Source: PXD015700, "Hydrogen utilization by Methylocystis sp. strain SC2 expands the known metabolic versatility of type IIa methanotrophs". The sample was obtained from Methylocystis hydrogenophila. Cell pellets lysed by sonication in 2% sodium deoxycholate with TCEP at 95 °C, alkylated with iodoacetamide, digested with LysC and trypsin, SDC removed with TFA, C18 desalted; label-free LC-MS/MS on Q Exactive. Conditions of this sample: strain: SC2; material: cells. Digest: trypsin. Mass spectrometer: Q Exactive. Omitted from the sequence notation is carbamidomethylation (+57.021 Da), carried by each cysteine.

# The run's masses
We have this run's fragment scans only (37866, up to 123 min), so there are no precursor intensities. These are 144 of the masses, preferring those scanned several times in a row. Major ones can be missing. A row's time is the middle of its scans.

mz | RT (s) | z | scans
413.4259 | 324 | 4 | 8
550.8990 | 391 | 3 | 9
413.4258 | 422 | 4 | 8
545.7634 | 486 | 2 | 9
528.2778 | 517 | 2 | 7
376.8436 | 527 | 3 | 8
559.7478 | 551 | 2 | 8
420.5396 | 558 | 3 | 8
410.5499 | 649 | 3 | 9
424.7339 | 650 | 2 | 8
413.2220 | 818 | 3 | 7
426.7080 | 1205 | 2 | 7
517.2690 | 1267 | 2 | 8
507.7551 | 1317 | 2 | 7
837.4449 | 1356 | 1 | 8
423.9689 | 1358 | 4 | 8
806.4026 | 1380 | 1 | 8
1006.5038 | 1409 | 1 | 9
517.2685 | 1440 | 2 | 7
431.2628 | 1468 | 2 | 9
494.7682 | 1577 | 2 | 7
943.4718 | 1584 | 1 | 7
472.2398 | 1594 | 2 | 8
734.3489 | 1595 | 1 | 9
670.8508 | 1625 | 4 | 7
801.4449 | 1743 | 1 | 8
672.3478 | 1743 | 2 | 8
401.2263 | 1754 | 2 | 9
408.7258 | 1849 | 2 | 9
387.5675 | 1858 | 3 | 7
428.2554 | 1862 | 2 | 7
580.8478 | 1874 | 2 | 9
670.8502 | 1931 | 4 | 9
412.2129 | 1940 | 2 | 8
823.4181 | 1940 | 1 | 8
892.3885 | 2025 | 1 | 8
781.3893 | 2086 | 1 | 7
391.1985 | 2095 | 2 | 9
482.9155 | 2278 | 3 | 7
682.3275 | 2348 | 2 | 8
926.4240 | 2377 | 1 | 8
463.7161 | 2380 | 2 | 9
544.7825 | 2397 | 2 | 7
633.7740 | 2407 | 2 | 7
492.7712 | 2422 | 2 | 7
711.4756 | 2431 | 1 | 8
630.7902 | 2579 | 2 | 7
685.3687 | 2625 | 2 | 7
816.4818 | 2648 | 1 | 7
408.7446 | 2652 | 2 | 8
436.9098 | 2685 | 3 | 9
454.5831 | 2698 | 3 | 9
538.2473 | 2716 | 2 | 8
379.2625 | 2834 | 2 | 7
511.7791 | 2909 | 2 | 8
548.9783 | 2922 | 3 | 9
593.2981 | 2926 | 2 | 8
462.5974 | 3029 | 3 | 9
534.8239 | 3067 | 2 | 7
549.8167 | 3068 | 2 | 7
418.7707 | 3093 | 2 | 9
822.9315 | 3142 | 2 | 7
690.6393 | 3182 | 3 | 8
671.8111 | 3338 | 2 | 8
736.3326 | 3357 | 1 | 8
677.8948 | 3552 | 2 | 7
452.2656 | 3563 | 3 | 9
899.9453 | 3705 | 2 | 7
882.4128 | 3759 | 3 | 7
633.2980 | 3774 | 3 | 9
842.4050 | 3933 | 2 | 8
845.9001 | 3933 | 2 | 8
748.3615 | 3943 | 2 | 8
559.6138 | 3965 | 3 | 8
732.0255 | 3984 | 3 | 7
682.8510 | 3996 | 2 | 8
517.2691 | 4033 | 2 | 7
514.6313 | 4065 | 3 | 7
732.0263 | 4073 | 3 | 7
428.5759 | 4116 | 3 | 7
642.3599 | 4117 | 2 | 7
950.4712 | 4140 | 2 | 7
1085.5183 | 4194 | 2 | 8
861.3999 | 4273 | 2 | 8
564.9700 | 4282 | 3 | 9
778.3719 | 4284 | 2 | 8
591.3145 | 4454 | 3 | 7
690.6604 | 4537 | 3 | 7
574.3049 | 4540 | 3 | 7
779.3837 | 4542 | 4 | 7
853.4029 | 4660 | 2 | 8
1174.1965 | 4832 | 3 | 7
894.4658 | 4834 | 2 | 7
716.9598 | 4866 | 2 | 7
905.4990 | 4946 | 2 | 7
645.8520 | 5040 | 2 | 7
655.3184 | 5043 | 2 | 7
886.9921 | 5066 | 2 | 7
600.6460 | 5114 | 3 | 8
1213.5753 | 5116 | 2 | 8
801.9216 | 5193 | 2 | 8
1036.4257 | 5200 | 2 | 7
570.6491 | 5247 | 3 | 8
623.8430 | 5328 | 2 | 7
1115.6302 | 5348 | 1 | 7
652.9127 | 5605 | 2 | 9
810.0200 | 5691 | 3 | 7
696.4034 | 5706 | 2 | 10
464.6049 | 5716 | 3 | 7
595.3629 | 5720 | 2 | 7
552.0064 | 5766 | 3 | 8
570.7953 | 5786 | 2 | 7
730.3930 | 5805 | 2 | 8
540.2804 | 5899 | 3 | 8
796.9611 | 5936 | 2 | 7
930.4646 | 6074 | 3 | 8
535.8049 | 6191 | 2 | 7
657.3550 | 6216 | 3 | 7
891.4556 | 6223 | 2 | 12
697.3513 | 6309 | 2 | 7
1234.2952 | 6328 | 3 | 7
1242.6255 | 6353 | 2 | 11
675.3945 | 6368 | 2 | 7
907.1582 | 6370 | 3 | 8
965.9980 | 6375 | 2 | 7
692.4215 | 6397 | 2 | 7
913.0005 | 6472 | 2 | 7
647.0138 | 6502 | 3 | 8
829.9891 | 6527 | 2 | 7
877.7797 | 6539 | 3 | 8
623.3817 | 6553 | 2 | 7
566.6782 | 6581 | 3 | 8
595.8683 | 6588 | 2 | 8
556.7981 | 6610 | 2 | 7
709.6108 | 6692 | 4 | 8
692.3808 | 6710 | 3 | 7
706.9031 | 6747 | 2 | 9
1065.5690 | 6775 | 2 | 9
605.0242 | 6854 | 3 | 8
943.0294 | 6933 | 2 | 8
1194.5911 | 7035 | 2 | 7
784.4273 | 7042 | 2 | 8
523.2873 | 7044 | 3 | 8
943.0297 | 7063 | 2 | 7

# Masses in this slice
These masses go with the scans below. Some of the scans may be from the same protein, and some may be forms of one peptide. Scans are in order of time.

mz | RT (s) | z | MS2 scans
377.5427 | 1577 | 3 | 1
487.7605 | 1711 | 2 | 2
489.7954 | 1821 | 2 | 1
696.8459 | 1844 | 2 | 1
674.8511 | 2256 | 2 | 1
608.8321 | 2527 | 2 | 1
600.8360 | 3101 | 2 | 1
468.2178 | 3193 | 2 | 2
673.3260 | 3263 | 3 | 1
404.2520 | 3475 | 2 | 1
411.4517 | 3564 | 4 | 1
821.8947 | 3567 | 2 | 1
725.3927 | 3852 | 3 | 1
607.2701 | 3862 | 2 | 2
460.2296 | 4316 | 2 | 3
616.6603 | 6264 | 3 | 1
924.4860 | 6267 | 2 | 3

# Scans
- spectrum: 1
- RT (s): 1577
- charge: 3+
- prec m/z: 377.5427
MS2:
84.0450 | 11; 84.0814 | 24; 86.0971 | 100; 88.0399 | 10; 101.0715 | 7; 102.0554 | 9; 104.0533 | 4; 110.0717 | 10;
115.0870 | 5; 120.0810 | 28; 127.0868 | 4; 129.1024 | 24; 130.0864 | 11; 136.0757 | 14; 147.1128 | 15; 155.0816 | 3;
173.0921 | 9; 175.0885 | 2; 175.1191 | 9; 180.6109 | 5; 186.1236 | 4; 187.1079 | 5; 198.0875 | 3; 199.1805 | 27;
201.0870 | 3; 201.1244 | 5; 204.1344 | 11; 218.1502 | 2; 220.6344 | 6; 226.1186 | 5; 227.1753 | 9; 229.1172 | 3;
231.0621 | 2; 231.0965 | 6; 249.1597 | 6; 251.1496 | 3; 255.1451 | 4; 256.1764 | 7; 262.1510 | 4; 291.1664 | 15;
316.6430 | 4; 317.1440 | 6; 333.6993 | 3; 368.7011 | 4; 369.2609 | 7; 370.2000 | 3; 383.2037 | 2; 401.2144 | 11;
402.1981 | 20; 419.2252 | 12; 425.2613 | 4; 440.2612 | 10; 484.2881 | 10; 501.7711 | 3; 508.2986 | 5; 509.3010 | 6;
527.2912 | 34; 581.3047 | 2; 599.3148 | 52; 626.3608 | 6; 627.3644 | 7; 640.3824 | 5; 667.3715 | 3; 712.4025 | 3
Peak identities: 147.1128 = y1 +K, 204.1344 = y2 +G, 291.1664 = y3 +S, 419.2252 = y4 +Q, 256.1764 = b2 +RV, 369.2609 = b3 +L, 484.2881 = b4 +D, 599.3148 = b5 +D, 712.4025 = b6 +I, 129.1024 = y1-H2O, 130.0864 = y1-NH3, 186.1236 = y2-H2O, 187.1079 = y2-NH3, 401.2144 = y4-H2O, 402.1981 = y4-NH3, 120.0810 = b2-NH3 2+, 581.3047 = b5-H2O, 201.1244 = int(LD-CO), 229.1172 = int(LD), 231.0621 = int(DD), 84.0450 = Imm-Q-NH3, 84.0814 = Imm-K-NH3, 86.0971 = Imm-L/I, 88.0399 = Imm-D, 101.0715 = Imm-Q
Putative peptide: RVLDDIQSGK (99%)
Protein: Ketol-acid reductoisomerase (NADP(+)) (ilvC, A0A3G8MA55, Methylocystis rosea)

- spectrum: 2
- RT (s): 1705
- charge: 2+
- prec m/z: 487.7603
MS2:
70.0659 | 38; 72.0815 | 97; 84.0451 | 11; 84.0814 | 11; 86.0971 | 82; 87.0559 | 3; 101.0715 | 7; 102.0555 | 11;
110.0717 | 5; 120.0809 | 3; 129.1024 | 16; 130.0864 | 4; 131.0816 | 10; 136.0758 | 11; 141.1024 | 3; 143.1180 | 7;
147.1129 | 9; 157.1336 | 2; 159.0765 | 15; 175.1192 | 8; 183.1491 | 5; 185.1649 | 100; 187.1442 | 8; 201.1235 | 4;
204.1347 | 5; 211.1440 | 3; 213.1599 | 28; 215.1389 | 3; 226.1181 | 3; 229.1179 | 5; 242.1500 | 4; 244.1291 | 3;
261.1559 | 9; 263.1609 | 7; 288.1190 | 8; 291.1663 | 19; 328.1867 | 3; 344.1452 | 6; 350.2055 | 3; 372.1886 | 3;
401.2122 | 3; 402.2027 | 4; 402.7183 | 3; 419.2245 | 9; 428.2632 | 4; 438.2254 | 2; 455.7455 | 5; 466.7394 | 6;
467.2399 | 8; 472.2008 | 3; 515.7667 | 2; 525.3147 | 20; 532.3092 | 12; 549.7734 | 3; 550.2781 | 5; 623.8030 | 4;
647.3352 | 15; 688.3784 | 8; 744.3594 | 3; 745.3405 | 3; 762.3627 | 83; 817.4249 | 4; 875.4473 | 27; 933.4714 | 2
Compared with scan 1, the neutral mass is about 156.10 Da lighter. Recurring here: that scan's y1, y2, y3 and y4. Moved by the same mass: that scan's b3 to 213.1599 (b2 here), b4 to 328.1867 (b3 here).
Peak identities: 147.1129 = y1 +K, 204.1347 = y2 +G, 291.1663 = y3 +S, 419.2245 = y4 +Q, 532.3092 = y5 +I, 647.3352 = y6 +D, 762.3627 = y7 +D, 875.4473 = y8 +L, 438.2254 = y8 2+, 213.1599 = b2 +VL, 328.1867 = b3 +D, 129.1024 = y1-H2O, 130.0864 = y1-NH3, 401.2122 = y4-H2O, 402.2027 = y4-NH3, 744.3594 = y7-H2O, 745.3405 = y7-NH3, 185.1649 = a2, 201.1235 = int(LD-CO), 229.1179 = int(LD), 242.1500 = int(IQ), 344.1452 = int(LDD), 472.2008 = int(DDIQ), 72.0815 = Imm-V, 84.0451 = Imm-Q-NH3, 84.0814 = Imm-K-NH3, 86.0971 = Imm-L/I, 101.0715 = Imm-Q
Putative peptide: VLDDIQSGK (99%)
Protein: Ketol-acid reductoisomerase (NADP(+)) (ilvC, A0A3G8MA55, Methylocystis rosea)

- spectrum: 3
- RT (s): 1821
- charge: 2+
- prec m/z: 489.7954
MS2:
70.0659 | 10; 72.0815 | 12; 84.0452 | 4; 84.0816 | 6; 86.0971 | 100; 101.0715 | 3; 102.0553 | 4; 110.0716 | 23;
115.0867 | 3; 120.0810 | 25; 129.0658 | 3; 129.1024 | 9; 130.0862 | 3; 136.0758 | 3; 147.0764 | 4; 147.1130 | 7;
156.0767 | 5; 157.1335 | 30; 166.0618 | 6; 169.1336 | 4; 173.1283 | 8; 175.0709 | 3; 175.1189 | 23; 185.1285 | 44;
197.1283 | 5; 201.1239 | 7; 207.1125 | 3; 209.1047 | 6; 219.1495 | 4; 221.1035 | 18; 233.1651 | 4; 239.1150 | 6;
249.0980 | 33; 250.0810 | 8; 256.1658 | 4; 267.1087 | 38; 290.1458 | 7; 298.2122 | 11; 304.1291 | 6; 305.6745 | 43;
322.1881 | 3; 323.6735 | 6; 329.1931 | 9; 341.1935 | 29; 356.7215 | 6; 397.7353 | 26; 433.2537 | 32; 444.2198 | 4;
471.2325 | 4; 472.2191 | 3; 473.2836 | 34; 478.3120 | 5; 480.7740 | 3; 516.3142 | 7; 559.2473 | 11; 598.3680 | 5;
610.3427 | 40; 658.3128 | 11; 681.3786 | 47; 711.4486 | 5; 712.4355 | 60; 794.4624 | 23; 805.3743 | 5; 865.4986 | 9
Peak identities: 175.1189 = y1 +R, 473.2836 = y4 +GQL, 610.3427 = y5 +H, 305.6745 = y5 2+, 681.3786 = y6 +A, 341.1935 = y6 2+, 794.4624 = y7 +I, 397.7353 = y7 2+, 865.4986 = y8 +A, 433.2537 = y8 2+, 185.1285 = b2 +IA, 298.2122 = b3 +I, 157.1335 = a2, 209.1047 = int(AH), 256.1658 = int(AIA), 322.1881 = int(IAH), 84.0452 = Imm-Q-NH3, 86.0971 = Imm-L/I, 101.0715 = Imm-Q, 110.0716 = Imm-H
Putative peptide: IAIAHGQLR (99%)
Protein: Acyl-CoA synthetase (F7D13_15280, A0ABX6ELJ3, Methylocystis rosea)

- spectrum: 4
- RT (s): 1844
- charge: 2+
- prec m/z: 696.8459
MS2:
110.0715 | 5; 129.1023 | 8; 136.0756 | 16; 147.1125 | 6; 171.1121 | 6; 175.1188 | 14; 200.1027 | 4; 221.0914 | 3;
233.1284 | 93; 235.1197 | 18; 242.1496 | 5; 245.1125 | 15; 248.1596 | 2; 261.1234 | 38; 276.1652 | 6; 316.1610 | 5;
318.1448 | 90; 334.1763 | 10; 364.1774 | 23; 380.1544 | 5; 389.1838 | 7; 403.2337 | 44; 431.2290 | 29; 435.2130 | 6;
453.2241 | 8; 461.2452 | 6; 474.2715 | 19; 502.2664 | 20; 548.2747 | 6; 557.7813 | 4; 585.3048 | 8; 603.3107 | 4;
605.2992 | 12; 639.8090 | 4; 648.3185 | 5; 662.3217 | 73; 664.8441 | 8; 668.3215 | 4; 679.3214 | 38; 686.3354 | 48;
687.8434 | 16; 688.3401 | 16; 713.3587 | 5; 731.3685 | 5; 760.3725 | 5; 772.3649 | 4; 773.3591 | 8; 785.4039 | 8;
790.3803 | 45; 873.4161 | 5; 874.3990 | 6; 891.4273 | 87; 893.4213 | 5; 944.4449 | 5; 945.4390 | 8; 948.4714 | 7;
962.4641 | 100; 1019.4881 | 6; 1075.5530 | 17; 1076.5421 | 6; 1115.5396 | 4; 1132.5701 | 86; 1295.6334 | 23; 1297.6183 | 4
Peak identities: 175.1188 = y1 +R, 276.1652 = y2 +T, 461.2452 = y4 +GQ, 548.2747 = y5 +S, 605.2992 = y6 +G, 662.3217 = y7 +G, 790.3803 = y8 +Q, 891.4273 = y9 +T, 962.4641 = y10 +A, 1075.5530 = y11 +L, 1132.5701 = y12 +G, 1295.6334 = y13 +Y, 648.3185 = y13 2+, 261.1234 = b2 +PY, 318.1448 = b3 +G, 431.2290 = b4 +L, 502.2664 = b5 +A, 603.3107 = b6 +T, 731.3685 = b7 +Q, 772.3649 = y8-H2O, 773.3591 = y8-NH3, 873.4161 = y9-H2O, 874.3990 = y9-NH3, 944.4449 = y10-H2O, 945.4390 = y10-NH3, 1115.5396 = y12-NH3, 557.7813 = y12-H2O 2+, 639.8090 = y13-NH3 2+, 585.3048 = b6-H2O, 713.3587 = b7-H2O, 233.1284 = a2, 403.2337 = a4, 474.2715 = a5, 687.8434 = parent-H2O 2+, 688.3401 = parent-NH3 2+, 171.1121 = int(GL), 221.0914 = int(YG), 242.1496 = int(GLA), 334.1763 = int(YGL), 136.0756 = Imm-Y
Putative peptide: PYGLATQGGSGQTR (99%)
Protein: RluA family pseudouridine synthase (F7D13_06420, A0ABX6EFX8, Methylocystis rosea)

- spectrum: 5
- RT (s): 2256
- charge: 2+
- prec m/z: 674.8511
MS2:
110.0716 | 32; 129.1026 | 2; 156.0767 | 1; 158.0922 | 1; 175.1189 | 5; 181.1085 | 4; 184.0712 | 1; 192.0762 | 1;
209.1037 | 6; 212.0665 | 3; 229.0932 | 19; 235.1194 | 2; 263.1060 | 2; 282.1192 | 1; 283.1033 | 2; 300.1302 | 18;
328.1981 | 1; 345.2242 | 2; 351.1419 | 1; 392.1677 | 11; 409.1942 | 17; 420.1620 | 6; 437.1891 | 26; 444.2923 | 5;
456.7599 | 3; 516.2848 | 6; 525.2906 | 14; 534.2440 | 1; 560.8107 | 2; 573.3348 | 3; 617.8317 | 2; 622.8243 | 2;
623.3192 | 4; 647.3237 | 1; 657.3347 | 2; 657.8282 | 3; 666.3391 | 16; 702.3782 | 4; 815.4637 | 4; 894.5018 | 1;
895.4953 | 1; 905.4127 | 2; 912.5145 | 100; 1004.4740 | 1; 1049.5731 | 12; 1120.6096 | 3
Peak identities: 175.1189 = y1 +R, 345.2242 = y3 +GL, 444.2923 = y4 +V, 573.3348 = y5 +E, 702.3782 = y6 +E, 815.4637 = y7 +I, 912.5145 = y8 +P, 456.7599 = y8 2+, 1049.5731 = y9 +H, 525.2906 = y9 2+, 1120.6096 = y10 +A, 560.8107 = y10 2+, 617.8317 = y11 2+ +N, 229.0932 = b2 +NN, 300.1302 = b3 +A, 437.1891 = b4 +H, 534.2440 = b5 +P, 647.3237 = b6 +I, 905.4127 = b8 +EE, 1004.4740 = b9 +V, 158.0922 = y1-NH3, 328.1981 = y3-NH3, 894.5018 = y8-H2O, 895.4953 = y8-NH3, 516.2848 = y9-H2O 2+, 212.0665 = b2-NH3, 282.1192 = b3-H2O, 283.1033 = b3-NH3, 420.1620 = b4-NH3, 409.1942 = a4, 666.3391 = parent-NH3 2+, 181.1085 = int(AH-CO), 209.1037 = int(AH), 235.1194 = int(HP), 110.0716 = Imm-H
Putative peptide: NNAHPIEEVGLR (99%)
Protein: Ketol-acid reductoisomerase (NADP(+)) (ilvC, A0A3G8MA55, Methylocystis rosea)

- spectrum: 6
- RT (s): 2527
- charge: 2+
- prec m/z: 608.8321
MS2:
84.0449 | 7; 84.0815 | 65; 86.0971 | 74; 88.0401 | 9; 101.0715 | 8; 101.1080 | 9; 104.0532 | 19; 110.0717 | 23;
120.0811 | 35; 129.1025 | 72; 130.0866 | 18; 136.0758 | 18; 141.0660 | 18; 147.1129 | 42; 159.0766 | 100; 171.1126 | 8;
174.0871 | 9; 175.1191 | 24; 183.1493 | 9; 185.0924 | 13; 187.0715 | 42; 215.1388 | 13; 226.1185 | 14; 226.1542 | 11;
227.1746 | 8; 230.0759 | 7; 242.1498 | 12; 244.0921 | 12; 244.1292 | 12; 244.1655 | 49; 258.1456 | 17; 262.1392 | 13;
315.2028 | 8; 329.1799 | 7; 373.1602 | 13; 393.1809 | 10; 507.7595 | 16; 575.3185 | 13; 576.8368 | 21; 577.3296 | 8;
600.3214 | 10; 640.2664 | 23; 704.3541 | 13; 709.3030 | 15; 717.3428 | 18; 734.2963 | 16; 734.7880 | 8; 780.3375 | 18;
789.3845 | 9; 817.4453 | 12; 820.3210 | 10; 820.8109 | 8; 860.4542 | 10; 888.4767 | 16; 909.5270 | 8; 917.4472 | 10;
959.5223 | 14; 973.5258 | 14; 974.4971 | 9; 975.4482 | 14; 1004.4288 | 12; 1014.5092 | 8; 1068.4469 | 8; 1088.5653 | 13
Peak identities: 147.1129 = y1 +K, 244.1655 = y2 +P, 315.2028 = y3 +A, 575.3185 = y5 +M(+15.99)I, 860.4542 = y8 +DVA, 1088.5653 = y10 +DI, 244.1292 = b2 +KD, 789.3845 = b7, 129.1025 = y1-H2O, 130.0866 = y1-NH3, 226.1542 = y2-H2O, 226.1185 = b2-H2O, 101.1080 = a1, 576.8368 = parent-CH4SO 2+, 600.3214 = parent-NH3 2+, 84.0815 = Imm-K-NH3, 86.0971 = Imm-L/I, 88.0401 = Imm-D, 104.0532 = Imm-M
Putative peptide: KDIDVAM(+15.99)IAPK (99%)
Protein: Ketol-acid reductoisomerase (NADP(+)) (ilvC, A0A3G8MA55, Methylocystis rosea)

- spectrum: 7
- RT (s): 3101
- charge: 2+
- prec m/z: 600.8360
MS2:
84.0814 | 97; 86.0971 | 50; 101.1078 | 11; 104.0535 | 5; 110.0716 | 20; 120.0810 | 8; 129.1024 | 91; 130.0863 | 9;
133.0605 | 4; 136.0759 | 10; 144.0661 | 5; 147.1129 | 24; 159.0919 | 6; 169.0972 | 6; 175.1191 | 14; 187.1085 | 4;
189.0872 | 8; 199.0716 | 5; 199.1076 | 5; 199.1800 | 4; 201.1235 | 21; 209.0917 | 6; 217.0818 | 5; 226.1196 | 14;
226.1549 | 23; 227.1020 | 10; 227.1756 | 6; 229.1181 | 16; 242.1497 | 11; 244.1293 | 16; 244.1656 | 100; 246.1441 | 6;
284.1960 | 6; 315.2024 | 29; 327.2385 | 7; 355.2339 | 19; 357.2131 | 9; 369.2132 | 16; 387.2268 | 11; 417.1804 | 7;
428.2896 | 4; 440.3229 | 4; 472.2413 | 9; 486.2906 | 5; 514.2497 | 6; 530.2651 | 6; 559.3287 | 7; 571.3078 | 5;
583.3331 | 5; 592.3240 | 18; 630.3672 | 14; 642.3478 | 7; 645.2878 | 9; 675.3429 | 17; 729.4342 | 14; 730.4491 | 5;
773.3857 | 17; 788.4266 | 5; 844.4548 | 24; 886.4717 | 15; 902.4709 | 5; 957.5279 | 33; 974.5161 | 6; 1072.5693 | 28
Compared with scan 6, this peptide measures about 15.99 Da lighter. The peaks in common include scan 6's b2, y1, y2 and y3. Shifted by that mass: scan 6's b7 to 773.3857, y5 to 559.3287, y8 to 844.4548, y10 to 1072.5693.
Peak identities: 147.1129 = y1 +K, 244.1656 = y2 +P, 315.2024 = y3 +A, 428.2896 = y4 +I, 559.3287 = y5 +M, 630.3672 = y6 +A, 729.4342 = y7 +V, 844.4548 = y8 +D, 1072.5693 = y10 +DI, 244.1293 = b2 +KD, 357.2131 = b3 +I, 472.2413 = b4 +D, 571.3078 = b5 +V, 642.3478 = b6 +A, 773.3857 = b7 +M, 886.4717 = b8 +I, 129.1024 = y1-H2O, 130.0863 = y1-NH3, 226.1549 = y2-H2O, 226.1196 = b2-H2O, 227.1020 = b2-NH3, 101.1078 = a1, 592.3240 = parent-NH3 2+, 169.0972 = int(AP), 201.1235 = int(DI-CO), 229.1181 = int(DI), 417.1804 = int(DVAM), 84.0814 = Imm-K-NH3, 86.0971 = Imm-L/I, 104.0535 = Imm-M
Putative peptide: KDIDVAMIAPK (99%)
Protein: Ketol-acid reductoisomerase (NADP(+)) (ilvC, A0A3G8MA55, Methylocystis rosea)

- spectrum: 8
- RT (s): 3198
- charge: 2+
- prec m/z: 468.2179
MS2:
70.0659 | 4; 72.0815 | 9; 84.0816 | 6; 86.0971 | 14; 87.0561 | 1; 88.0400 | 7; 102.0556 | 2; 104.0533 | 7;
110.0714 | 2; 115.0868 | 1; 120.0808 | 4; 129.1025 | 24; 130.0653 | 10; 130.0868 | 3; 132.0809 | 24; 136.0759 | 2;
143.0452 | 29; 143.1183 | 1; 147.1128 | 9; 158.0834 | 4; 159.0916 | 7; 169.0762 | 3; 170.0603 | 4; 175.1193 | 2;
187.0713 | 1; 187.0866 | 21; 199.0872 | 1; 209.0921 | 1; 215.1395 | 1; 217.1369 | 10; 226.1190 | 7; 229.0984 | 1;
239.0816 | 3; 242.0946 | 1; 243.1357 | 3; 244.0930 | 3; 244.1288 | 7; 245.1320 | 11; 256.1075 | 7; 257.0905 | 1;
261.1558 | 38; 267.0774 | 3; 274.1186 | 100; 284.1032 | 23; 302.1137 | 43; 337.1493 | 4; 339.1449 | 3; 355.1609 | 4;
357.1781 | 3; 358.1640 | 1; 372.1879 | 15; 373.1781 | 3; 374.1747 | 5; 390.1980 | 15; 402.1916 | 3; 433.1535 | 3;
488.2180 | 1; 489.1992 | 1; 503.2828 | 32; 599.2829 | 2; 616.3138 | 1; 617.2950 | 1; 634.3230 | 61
Peak identities: 147.1128 = y1 +K, 261.1558 = y2 +N, 390.1980 = y3 +E, 503.2828 = y4 +L, 634.3230 = y5 +M, 302.1137 = b2 +DW, 433.1535 = b3 +M, 129.1025 = y1-H2O, 130.0868 = y1-NH3, 244.1288 = y2-NH3, 372.1879 = y3-H2O, 616.3138 = y5-H2O, 617.2950 = y5-NH3, 402.1916 = y6-NH3 2+, 284.1032 = b2-H2O, 88.0400 = a1, 274.1186 = a2, 215.1395 = int(LE-CO), 217.1369 = int(ML-CO), 243.1357 = int(LE), 244.0930 = int(EN), 245.1320 = int(ML), 357.1781 = int(LEN), 374.1747 = int(MLE), 488.2180 = int(MLEN), 84.0816 = Imm-K-NH3, 86.0971 = Imm-L/I, 87.0561 = Imm-N, 102.0556 = Imm-E, 104.0533 = Imm-M, 159.0916 = Imm-W
Putative peptide: DWMLENK (99%)
Protein: Ketol-acid reductoisomerase (NADP(+)) (ilvC, A0A3G8MA55, Methylocystis rosea)

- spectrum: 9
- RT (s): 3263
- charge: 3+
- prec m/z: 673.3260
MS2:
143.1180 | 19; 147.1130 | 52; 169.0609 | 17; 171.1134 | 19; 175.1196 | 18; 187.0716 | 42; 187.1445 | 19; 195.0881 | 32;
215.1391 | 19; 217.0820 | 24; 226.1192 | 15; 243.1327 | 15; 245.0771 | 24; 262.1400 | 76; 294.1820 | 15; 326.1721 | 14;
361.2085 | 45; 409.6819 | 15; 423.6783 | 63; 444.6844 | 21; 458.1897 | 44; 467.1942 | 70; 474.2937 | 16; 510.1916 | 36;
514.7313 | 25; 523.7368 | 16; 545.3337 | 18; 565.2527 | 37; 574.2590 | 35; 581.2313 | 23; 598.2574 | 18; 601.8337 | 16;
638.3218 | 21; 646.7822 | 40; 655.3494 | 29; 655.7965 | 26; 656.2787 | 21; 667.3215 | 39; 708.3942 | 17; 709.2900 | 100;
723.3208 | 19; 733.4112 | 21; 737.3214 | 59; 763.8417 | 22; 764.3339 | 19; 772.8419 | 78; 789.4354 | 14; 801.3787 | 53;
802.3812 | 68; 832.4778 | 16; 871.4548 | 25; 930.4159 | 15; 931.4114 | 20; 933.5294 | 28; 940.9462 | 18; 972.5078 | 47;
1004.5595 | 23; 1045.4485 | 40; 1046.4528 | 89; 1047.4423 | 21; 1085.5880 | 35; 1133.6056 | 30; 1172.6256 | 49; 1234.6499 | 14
Peak identities: 147.1130 = y1 +K, 262.1400 = y2 +D, 361.2085 = y3 +V, 474.2937 = y4 +I, 545.3337 = y5 +A, 708.3942 = y6 +Y, 871.4548 = y7 +Y, 972.5078 = y8 +T, 1085.5880 = y9 +L, 1172.6256 = y10 +S, 655.3494 = y11 2+ +H, 940.9462 = y17 2+, 195.0881 = b2 +HG, 510.1916 = b5 +EAD, 581.2313 = b6 +A, 709.2900 = b7 +Q, 423.6783 = b8 2+ +H, 467.1942 = b9 2+ +S, 523.7368 = b10 2+ +L, 574.2590 = b11 2+ +T, 655.7965 = b12 2+ +Y, 737.3214 = b13 2+ +Y, 772.8419 = b14 2+ +A, 458.1897 = b9-H2O 2+, 514.7313 = b10-H2O 2+, 565.2527 = b11-H2O 2+, 646.7822 = b12-H2O 2+, 763.8417 = b14-H2O 2+, 764.3339 = b14-NH3 2+, 667.3215 = parent-H2O 3+, 169.0609 = int(GE-H2O), 187.0716 = int(GE), 187.1445 = int(LT-CO), 215.1391 = int(LT)
Putative peptide: HGEADAQHSLTYYAIVDK (99%)
Protein: RluA family pseudouridine synthase (F7D13_06420, A0ABX6EFX8, Methylocystis rosea)

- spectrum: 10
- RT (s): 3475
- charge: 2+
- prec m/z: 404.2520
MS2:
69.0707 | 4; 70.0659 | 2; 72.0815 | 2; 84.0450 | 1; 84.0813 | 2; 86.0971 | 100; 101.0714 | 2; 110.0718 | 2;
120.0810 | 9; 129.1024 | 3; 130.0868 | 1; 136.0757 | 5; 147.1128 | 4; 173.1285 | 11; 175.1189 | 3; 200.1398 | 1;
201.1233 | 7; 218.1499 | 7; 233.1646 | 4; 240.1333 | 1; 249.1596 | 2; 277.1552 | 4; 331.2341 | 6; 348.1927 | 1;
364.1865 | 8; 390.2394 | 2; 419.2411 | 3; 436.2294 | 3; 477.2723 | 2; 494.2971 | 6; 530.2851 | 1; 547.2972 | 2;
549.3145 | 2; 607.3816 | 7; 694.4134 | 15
Peak identities: 147.1128 = y1 +K, 218.1499 = y2 +A, 331.2341 = y3 +L, 494.2971 = y4 +Y, 607.3816 = y5 +L, 694.4134 = y6 +S, 201.1233 = b2 +IS, 477.2723 = b4 +LY, 129.1024 = y1-H2O, 130.0868 = y1-NH3, 200.1398 = y2-H2O, 173.1285 = a2, 249.1596 = int(LY-CO), 277.1552 = int(LY), 348.1927 = int(YLA), 364.1865 = int(SLY), 390.2394 = int(LYL), 84.0813 = Imm-K-NH3, 86.0971 = Imm-L/I, 136.0757 = Imm-Y
Putative peptide: ISLYLAK (99%)
Protein: RluA family pseudouridine synthase (F7D13_06420, A0ABX6EFX8, Methylocystis rosea)

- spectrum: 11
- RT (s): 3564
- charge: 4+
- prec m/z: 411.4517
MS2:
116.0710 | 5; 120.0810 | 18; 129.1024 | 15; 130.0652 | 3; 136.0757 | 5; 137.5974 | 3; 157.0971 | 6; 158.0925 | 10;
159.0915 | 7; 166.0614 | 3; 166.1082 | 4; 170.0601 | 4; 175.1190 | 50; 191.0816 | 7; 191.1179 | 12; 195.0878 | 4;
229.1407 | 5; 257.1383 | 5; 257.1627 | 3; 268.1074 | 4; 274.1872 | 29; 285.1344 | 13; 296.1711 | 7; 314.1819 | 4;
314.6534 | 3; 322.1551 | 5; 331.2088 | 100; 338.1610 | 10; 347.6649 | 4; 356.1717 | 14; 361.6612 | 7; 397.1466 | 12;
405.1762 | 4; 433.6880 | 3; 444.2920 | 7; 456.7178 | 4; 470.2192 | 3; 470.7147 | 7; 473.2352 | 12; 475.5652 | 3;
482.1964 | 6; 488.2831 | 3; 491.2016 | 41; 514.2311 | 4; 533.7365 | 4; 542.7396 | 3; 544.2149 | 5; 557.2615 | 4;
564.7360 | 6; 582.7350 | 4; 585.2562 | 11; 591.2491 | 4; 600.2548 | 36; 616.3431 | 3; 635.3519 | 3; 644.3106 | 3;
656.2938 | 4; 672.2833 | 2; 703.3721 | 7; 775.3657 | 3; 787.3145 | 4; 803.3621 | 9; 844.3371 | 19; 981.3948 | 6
Peak identities: 175.1190 = y1 +R, 274.1872 = y2 +V, 137.5974 = y2 2+, 331.2088 = y3 +G, 166.1082 = y3 2+, 444.2920 = y4 +L, 616.3431 = y6 +GD, 703.3721 = y7 +S, 644.3106 = y12 2+, 475.5652 = y13 3+ +H, 356.1717 = b3 +AFH, 470.2192 = b5 +GG, 656.2938 = b6 +W, 803.3621 = b7 +F, 470.7147 = b8 2+ +H, 514.2311 = b9 2+ +S, 542.7396 = b10 2+ +G, 600.2548 = b11 2+ +D, 158.0925 = y1-NH3, 257.1627 = y2-NH3, 314.1819 = y3-NH3, 338.1610 = b3-H2O, 533.7365 = b10-H2O 2+, 591.2491 = b11-H2O 2+, 191.1179 = a2, 775.3657 = a7, 129.1024 = int(GV-CO), 157.0971 = int(GV), 195.0878 = int(HG), 257.1383 = int(FH-CO), 285.1344 = int(FH), 397.1466 = int(HSGD), 120.0810 = Imm-F, 159.0915 = Imm-W
Putative peptide: AFHGGWFHSGDLGVR (99%)
Protein: Acyl-CoA synthetase (F7D13_15280, A0ABX6ELJ3, Methylocystis rosea)

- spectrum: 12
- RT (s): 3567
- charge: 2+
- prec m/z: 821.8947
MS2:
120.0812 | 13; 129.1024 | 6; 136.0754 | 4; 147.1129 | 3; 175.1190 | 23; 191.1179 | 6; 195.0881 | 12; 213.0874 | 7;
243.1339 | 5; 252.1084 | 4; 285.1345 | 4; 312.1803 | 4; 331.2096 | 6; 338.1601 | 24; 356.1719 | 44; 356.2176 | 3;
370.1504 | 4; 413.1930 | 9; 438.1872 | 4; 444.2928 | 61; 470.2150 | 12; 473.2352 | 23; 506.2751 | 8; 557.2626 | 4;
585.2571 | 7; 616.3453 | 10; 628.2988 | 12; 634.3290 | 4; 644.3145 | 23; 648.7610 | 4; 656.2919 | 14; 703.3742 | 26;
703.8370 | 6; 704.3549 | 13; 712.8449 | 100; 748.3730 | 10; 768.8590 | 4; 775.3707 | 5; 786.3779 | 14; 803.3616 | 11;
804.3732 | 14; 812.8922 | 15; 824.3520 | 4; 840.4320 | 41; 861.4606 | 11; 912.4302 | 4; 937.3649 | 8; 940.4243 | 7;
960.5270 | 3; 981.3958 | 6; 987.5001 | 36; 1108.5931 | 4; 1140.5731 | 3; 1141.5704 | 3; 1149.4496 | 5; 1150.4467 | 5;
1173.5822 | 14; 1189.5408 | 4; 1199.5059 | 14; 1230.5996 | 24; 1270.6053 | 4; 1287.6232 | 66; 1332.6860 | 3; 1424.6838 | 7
Same neutral mass as scan 11, in a different charge state and at about the same time. Shared peaks include that scan's b6, b7, y1, y3, y4, y6, y7 and y12 2+.
Peak identities: 175.1190 = y1 +R, 331.2096 = y3 +GV, 444.2928 = y4 +L, 616.3453 = y6 +GD, 703.3742 = y7 +S, 840.4320 = y8 +H, 987.5001 = y9 +F, 1173.5822 = y10 +W, 1230.5996 = y11 +G, 1287.6232 = y12 +G, 644.3145 = y12 2+, 1424.6838 = y13 +H, 712.8449 = y13 2+, 786.3779 = y14 2+ +F, 356.1719 = b3 +AFH, 413.1930 = b4 +G, 470.2150 = b5 +G, 656.2919 = b6 +W, 803.3616 = b7 +F, 940.4243 = b8 +H, 1199.5059 = b11 +SGD, 1270.6053 = y12-NH3, 703.8370 = y13-H2O 2+, 338.1601 = b3-H2O, 191.1179 = a2, 628.2988 = a6, 775.3707 = a7, 912.4302 = a8, 812.8922 = parent-H2O 2+, 195.0881 = int(HG), 252.1084 = int(HGG), 285.1345 = int(FH), 438.1872 = int(HGGW), 120.0812 = Imm-F
Putative peptide: AFHGGWFHSGDLGVR (99%)
Protein: Acyl-CoA synthetase (F7D13_15280, A0ABX6ELJ3, Methylocystis rosea)

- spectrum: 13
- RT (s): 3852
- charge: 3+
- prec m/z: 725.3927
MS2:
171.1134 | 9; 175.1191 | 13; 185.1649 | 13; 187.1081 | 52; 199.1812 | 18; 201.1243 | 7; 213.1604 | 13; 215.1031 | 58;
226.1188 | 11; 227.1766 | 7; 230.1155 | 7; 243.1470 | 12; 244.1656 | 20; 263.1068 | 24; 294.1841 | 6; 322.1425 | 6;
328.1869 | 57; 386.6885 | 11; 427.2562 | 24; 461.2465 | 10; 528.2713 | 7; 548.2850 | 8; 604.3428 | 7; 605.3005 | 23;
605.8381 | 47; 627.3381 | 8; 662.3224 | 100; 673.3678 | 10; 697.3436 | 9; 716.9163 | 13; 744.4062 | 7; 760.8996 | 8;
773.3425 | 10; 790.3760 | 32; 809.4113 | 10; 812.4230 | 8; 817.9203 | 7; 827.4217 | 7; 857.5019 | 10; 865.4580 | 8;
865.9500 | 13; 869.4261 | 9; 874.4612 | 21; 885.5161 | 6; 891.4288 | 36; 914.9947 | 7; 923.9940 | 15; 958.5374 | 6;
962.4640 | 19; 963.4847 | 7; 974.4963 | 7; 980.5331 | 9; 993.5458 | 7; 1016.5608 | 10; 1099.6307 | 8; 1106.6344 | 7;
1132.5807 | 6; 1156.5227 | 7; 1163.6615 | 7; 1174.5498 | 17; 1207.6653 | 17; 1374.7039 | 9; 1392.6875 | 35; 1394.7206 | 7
Relative to scan 4, the neutral mass is about 781.48 Da heavier. Shared peaks include that scan's y4, y5, y6, y7, y8, y9, y10 and y12.
Peak identities: 175.1191 = y1 +R, 461.2465 = y4 +GQT, 548.2850 = y5 +S, 605.3005 = y6 +G, 662.3224 = y7 +G, 790.3760 = y8 +Q, 891.4288 = y9 +T, 962.4640 = y10 +A, 1132.5807 = y12 +GL, 1392.6875 = y14 +PY, 760.8996 = y15 2+ +K, 817.9203 = y16 2+ +N, 874.4612 = y17 2+ +L, 923.9940 = y18 2+ +V, 980.5331 = y19 2+ +L, 215.1031 = b2 +DV, 328.1869 = b3 +L, 427.2562 = b4 +V, 386.6885 = y8-H2O 2+, 809.4113 = y16-NH3 2+, 865.4580 = y17-H2O 2+, 865.9500 = y17-NH3 2+, 914.9947 = y18-H2O 2+, 187.1081 = a2, 171.1134 = int(GL), 185.1649 = int(VL-CO), 213.1604 = int(VL), 230.1155 = int(TQ), 243.1470 = int(NK)
Putative peptide: DVLVLNKPYGLATQGGSGQTR (99%)
Protein: RluA family pseudouridine synthase (F7D13_06420, A0ABX6EFX8, Methylocystis rosea)

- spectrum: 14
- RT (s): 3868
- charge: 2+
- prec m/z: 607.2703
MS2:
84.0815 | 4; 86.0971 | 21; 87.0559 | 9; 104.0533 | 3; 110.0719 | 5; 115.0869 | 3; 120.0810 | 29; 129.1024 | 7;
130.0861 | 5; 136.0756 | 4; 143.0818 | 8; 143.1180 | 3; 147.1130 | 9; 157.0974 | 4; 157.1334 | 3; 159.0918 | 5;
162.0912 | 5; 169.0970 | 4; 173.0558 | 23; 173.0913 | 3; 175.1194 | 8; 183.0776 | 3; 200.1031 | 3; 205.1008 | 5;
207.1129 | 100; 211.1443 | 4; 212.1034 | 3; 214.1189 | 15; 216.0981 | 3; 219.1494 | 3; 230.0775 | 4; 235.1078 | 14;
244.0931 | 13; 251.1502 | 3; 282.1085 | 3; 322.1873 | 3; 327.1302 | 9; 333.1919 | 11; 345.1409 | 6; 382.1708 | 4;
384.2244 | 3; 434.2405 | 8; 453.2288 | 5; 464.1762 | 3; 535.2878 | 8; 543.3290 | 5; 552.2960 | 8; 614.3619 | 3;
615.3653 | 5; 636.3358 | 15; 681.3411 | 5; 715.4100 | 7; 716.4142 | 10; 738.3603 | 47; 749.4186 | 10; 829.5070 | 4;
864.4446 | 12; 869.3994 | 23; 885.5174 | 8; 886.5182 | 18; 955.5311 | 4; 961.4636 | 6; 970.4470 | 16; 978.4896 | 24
Peak identities: 175.1194 = y1 +R, 322.1873 = y2 +F, 453.2288 = y3 +M, 552.2960 = y4 +V, 681.3411 = y5 +E, 738.3603 = y6 +G, 869.3994 = y7 +M, 970.4470 = y8 +T, 173.0558 = b2 +DG, 244.0931 = b3 +A, 345.1409 = b4 +T, 327.1302 = b4-H2O, 216.0981 = a3, 104.0533 = Imm-M, 120.0810 = Imm-F
Putative peptide: DGATMGEVMFR (99%)
Protein: Acyl-CoA synthetase (F7D13_15280, A0ABX6ELJ3, Methylocystis rosea)

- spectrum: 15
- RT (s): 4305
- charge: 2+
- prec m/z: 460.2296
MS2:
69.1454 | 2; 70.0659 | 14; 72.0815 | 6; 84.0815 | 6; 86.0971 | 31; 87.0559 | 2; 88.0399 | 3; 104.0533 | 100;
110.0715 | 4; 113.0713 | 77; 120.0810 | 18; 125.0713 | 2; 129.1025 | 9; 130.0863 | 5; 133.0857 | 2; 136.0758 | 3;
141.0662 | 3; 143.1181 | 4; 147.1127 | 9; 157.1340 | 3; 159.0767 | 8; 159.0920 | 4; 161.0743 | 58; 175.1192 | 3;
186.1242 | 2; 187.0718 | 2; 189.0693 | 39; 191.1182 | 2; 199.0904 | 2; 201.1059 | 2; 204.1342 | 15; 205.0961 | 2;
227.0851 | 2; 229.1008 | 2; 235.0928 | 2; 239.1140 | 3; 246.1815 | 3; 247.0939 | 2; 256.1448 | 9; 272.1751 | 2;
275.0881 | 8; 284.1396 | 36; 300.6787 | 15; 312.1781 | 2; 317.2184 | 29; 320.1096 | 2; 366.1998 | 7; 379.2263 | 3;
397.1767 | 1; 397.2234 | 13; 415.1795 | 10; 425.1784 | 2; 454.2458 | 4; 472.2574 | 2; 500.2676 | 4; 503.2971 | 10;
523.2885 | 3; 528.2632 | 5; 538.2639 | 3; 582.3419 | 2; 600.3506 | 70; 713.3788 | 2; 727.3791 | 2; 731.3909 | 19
Peak identities: 147.1127 = y1 +K, 204.1342 = y2 +G, 317.2184 = y3 +I, 503.2971 = y4 +W, 600.3506 = y5 +P, 300.6787 = y5 2+, 731.3909 = y6 +M, 366.1998 = y6 2+, 189.0693 = b2 +GM, 320.1096 = b3 +M, 129.1025 = y1-H2O, 130.0863 = y1-NH3, 186.1242 = y2-H2O, 161.0743 = a2, 201.1059 = int(MP-CO), 229.1008 = int(MP), 256.1448 = int(PW-CO), 284.1396 = int(PW), 397.2234 = int(PWI), 415.1795 = int(MPW), 454.2458 = int(PWIG), 528.2632 = int(MPWI), 70.0659 = Imm-P, 84.0815 = Imm-K-NH3, 86.0971 = Imm-L/I, 104.0533 = Imm-M, 159.0920 = Imm-W
Putative peptide: GMMPWIGK (99%)
Protein: Ketol-acid reductoisomerase (NADP(+)) (ilvC, A0A3G8MA55, Methylocystis rosea)

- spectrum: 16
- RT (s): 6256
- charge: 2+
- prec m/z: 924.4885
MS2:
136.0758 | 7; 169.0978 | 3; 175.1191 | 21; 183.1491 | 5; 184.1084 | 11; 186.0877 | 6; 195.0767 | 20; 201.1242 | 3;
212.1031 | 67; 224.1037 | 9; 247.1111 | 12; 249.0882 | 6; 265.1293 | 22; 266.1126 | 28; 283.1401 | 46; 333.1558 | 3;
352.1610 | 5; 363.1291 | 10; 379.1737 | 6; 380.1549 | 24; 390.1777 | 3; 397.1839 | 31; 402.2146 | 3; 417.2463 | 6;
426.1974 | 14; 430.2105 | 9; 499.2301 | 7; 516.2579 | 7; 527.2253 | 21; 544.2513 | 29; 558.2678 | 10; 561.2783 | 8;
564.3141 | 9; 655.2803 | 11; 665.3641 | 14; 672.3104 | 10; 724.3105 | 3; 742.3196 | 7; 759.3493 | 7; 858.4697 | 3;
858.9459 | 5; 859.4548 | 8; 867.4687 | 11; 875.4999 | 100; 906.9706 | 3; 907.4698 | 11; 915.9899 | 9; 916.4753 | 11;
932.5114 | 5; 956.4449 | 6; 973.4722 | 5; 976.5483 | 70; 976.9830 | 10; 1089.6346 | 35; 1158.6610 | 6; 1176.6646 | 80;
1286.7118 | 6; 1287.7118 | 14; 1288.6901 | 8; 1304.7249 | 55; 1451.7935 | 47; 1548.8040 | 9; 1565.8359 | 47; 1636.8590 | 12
Peak identities: 175.1191 = y1 +R, 417.2463 = y3 +LE, 564.3141 = y4 +F, 665.3641 = y5 +T, 875.4999 = y7 +PI, 976.5483 = y8 +T, 1089.6346 = y9 +L, 867.4687 = y15 2+, 759.3493 = b7, 973.4722 = b9 +LT, 858.4697 = y7-NH3, 858.9459 = y15-NH3 2+, 742.3196 = b7-NH3, 956.4449 = b9-NH3, 333.1558 = int(ANF), 390.1777 = int(NFQ), 859.4548 = y15-NH3 2+ isotope
Putative peptide: NSANFQPLTPITFLER (95%)
Protein: a variant or close relative of Acyl-CoA synthetase (F7D13_15280, A0ABX6ELJ3, Methylocystis rosea)

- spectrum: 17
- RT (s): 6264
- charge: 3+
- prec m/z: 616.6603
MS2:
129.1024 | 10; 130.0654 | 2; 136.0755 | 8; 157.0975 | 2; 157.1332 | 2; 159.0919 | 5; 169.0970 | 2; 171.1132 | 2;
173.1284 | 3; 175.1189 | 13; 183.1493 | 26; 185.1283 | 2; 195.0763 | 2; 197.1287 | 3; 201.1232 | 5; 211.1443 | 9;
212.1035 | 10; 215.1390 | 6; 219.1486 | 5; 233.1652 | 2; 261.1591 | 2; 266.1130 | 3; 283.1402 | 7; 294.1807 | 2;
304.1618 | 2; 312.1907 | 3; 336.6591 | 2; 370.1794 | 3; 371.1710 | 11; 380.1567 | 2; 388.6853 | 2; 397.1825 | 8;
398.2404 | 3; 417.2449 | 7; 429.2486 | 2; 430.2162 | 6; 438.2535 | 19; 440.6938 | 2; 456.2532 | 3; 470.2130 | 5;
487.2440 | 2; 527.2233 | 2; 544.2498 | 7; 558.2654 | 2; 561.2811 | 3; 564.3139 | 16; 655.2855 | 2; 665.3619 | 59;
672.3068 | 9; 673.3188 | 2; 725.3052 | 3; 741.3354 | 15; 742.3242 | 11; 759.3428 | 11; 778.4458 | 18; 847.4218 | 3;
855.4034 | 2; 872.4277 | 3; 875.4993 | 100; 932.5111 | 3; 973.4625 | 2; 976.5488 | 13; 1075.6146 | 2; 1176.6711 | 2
The same neutral mass as scan 16, at another charge and at about the same time. Shared peaks include that scan's b7, y1, y3, y4, y5, y7 and y8.
Peak identities: 175.1189 = y1 +R, 304.1618 = y2 +E, 417.2449 = y3 +L, 564.3139 = y4 +F, 665.3619 = y5 +T, 778.4458 = y6 +I, 875.4993 = y7 +P, 438.2535 = y7 2+, 976.5488 = y8 +T, 759.3428 = b7, 872.4277 = b8 +L, 429.2486 = y7-H2O 2+, 741.3354 = b7-H2O, 855.4034 = b8-NH3, 183.1493 = int(PL-CO), 197.1287 = int(LT-H2O), 211.1443 = int(PL), 215.1390 = int(LT), 233.1652 = int(FL-CO), 261.1591 = int(FL), 294.1807 = int(PLT-H2O), 312.1907 = int(PLT)
Putative peptide: NSANFQPLTPITFLER (99%)
Protein: a variant or close relative of Acyl-CoA synthetase (F7D13_15280, A0ABX6ELJ3, Methylocystis rosea)

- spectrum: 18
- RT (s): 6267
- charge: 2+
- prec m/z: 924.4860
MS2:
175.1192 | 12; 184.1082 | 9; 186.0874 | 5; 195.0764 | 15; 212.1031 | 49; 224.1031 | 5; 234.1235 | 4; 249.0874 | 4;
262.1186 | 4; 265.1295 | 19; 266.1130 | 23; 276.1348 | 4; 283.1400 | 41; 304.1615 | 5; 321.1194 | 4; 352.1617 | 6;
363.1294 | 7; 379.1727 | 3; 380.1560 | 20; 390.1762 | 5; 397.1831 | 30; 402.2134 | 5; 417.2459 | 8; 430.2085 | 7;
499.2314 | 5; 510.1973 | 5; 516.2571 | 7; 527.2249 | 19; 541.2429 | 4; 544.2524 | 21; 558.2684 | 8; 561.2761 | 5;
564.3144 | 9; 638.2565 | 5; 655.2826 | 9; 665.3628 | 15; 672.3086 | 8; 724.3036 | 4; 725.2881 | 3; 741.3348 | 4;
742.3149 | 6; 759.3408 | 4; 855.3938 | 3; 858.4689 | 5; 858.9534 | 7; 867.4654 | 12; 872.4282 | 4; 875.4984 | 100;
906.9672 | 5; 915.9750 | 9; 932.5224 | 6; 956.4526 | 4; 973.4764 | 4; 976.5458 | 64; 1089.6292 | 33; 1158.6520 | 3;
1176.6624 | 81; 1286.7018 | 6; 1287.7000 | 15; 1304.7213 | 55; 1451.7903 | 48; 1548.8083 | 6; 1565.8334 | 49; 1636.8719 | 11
The same neutral mass as scan 17, at another charge and at about the same time. Recurring here: scan 17's b8, y1, y2, y3, y4, y5, y7 and y8.
Peak identities: 175.1192 = y1 +R, 304.1615 = y2 +E, 417.2459 = y3 +L, 564.3144 = y4 +F, 665.3628 = y5 +T, 875.4984 = y7 +PI, 976.5458 = y8 +T, 1089.6292 = y9 +L, 867.4654 = y15 2+, 759.3408 = b7, 872.4282 = b8 +L, 973.4764 = b9 +T, 858.4689 = y7-NH3, 858.9534 = y15-NH3 2+, 741.3348 = b7-H2O, 742.3149 = b7-NH3, 855.3938 = b8-NH3, 956.4526 = b9-NH3, 915.9750 = parent-NH3 2+, 390.1762 = int(NFQ)
Putative peptide: NSANFQPLTPITFLER (90%)
Protein: a variant or close relative of Acyl-CoA synthetase (F7D13_15280, A0ABX6ELJ3, Methylocystis rosea)

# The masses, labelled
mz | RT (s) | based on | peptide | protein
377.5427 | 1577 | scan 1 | RVLDDIQSGK | ilvC
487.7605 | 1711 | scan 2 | VLDDIQSGK | ilvC
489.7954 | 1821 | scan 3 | IAIAHGQLR | Acyl-CoA synthetase (A0ABX6ELJ3)
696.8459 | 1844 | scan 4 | PYGLATQGGSGQTR | RluA family pseudouridine synthase (A0ABX6EFX8)
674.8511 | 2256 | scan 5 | NNAHPIEEVGLR | ilvC
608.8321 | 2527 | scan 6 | KDIDVAM(+15.99)IAPK | ilvC
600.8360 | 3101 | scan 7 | KDIDVAMIAPK | ilvC
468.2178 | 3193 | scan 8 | DWMLENK | ilvC
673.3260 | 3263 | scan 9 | HGEADAQHSLTYYAIVDK | RluA family pseudouridine synthase (A0ABX6EFX8)
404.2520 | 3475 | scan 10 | ISLYLAK | RluA family pseudouridine synthase (A0ABX6EFX8)
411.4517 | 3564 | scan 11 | AFHGGWFHSGDLGVR | Acyl-CoA synthetase (A0ABX6ELJ3)
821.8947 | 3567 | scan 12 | AFHGGWFHSGDLGVR | Acyl-CoA synthetase (A0ABX6ELJ3)
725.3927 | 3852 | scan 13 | DVLVLNKPYGLATQGGSGQTR | RluA family pseudouridine synthase (A0ABX6EFX8)
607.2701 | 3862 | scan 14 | DGATMGEVMFR | Acyl-CoA synthetase (A0ABX6ELJ3)
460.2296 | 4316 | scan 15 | GMMPWIGK | ilvC
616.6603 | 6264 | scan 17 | NSANFQPLTPITFLER | a variant or close relative of Acyl-CoA synthetase (A0ABX6ELJ3)
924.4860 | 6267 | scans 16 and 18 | NSANFQPLTPITFLER | a variant or close relative of Acyl-CoA synthetase (A0ABX6ELJ3)

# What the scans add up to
- Scans 1, 2, 5, 6, 7, 8 and 15: 6 peptides of Ketol-acid reductoisomerase (NADP(+)) (ilvC, A0A3G8MA55, Methylocystis rosea). These scans cover residues 121-131, 277-286, 290-296, 309-320 and 323-330 of its 339 residues.
- Scans 3, 11, 12, 14, 16, 17 and 18: 4 peptides of Acyl-CoA synthetase (F7D13_15280, A0ABX6ELJ3, Methylocystis rosea) or of its close relatives.
- Scans 4, 9, 10 and 13: 4 peptides of RluA family pseudouridine synthase (F7D13_06420, A0ABX6EFX8, Methylocystis rosea). These scans cover residues 110-130, 200-206 and 228-245 of its 357 residues.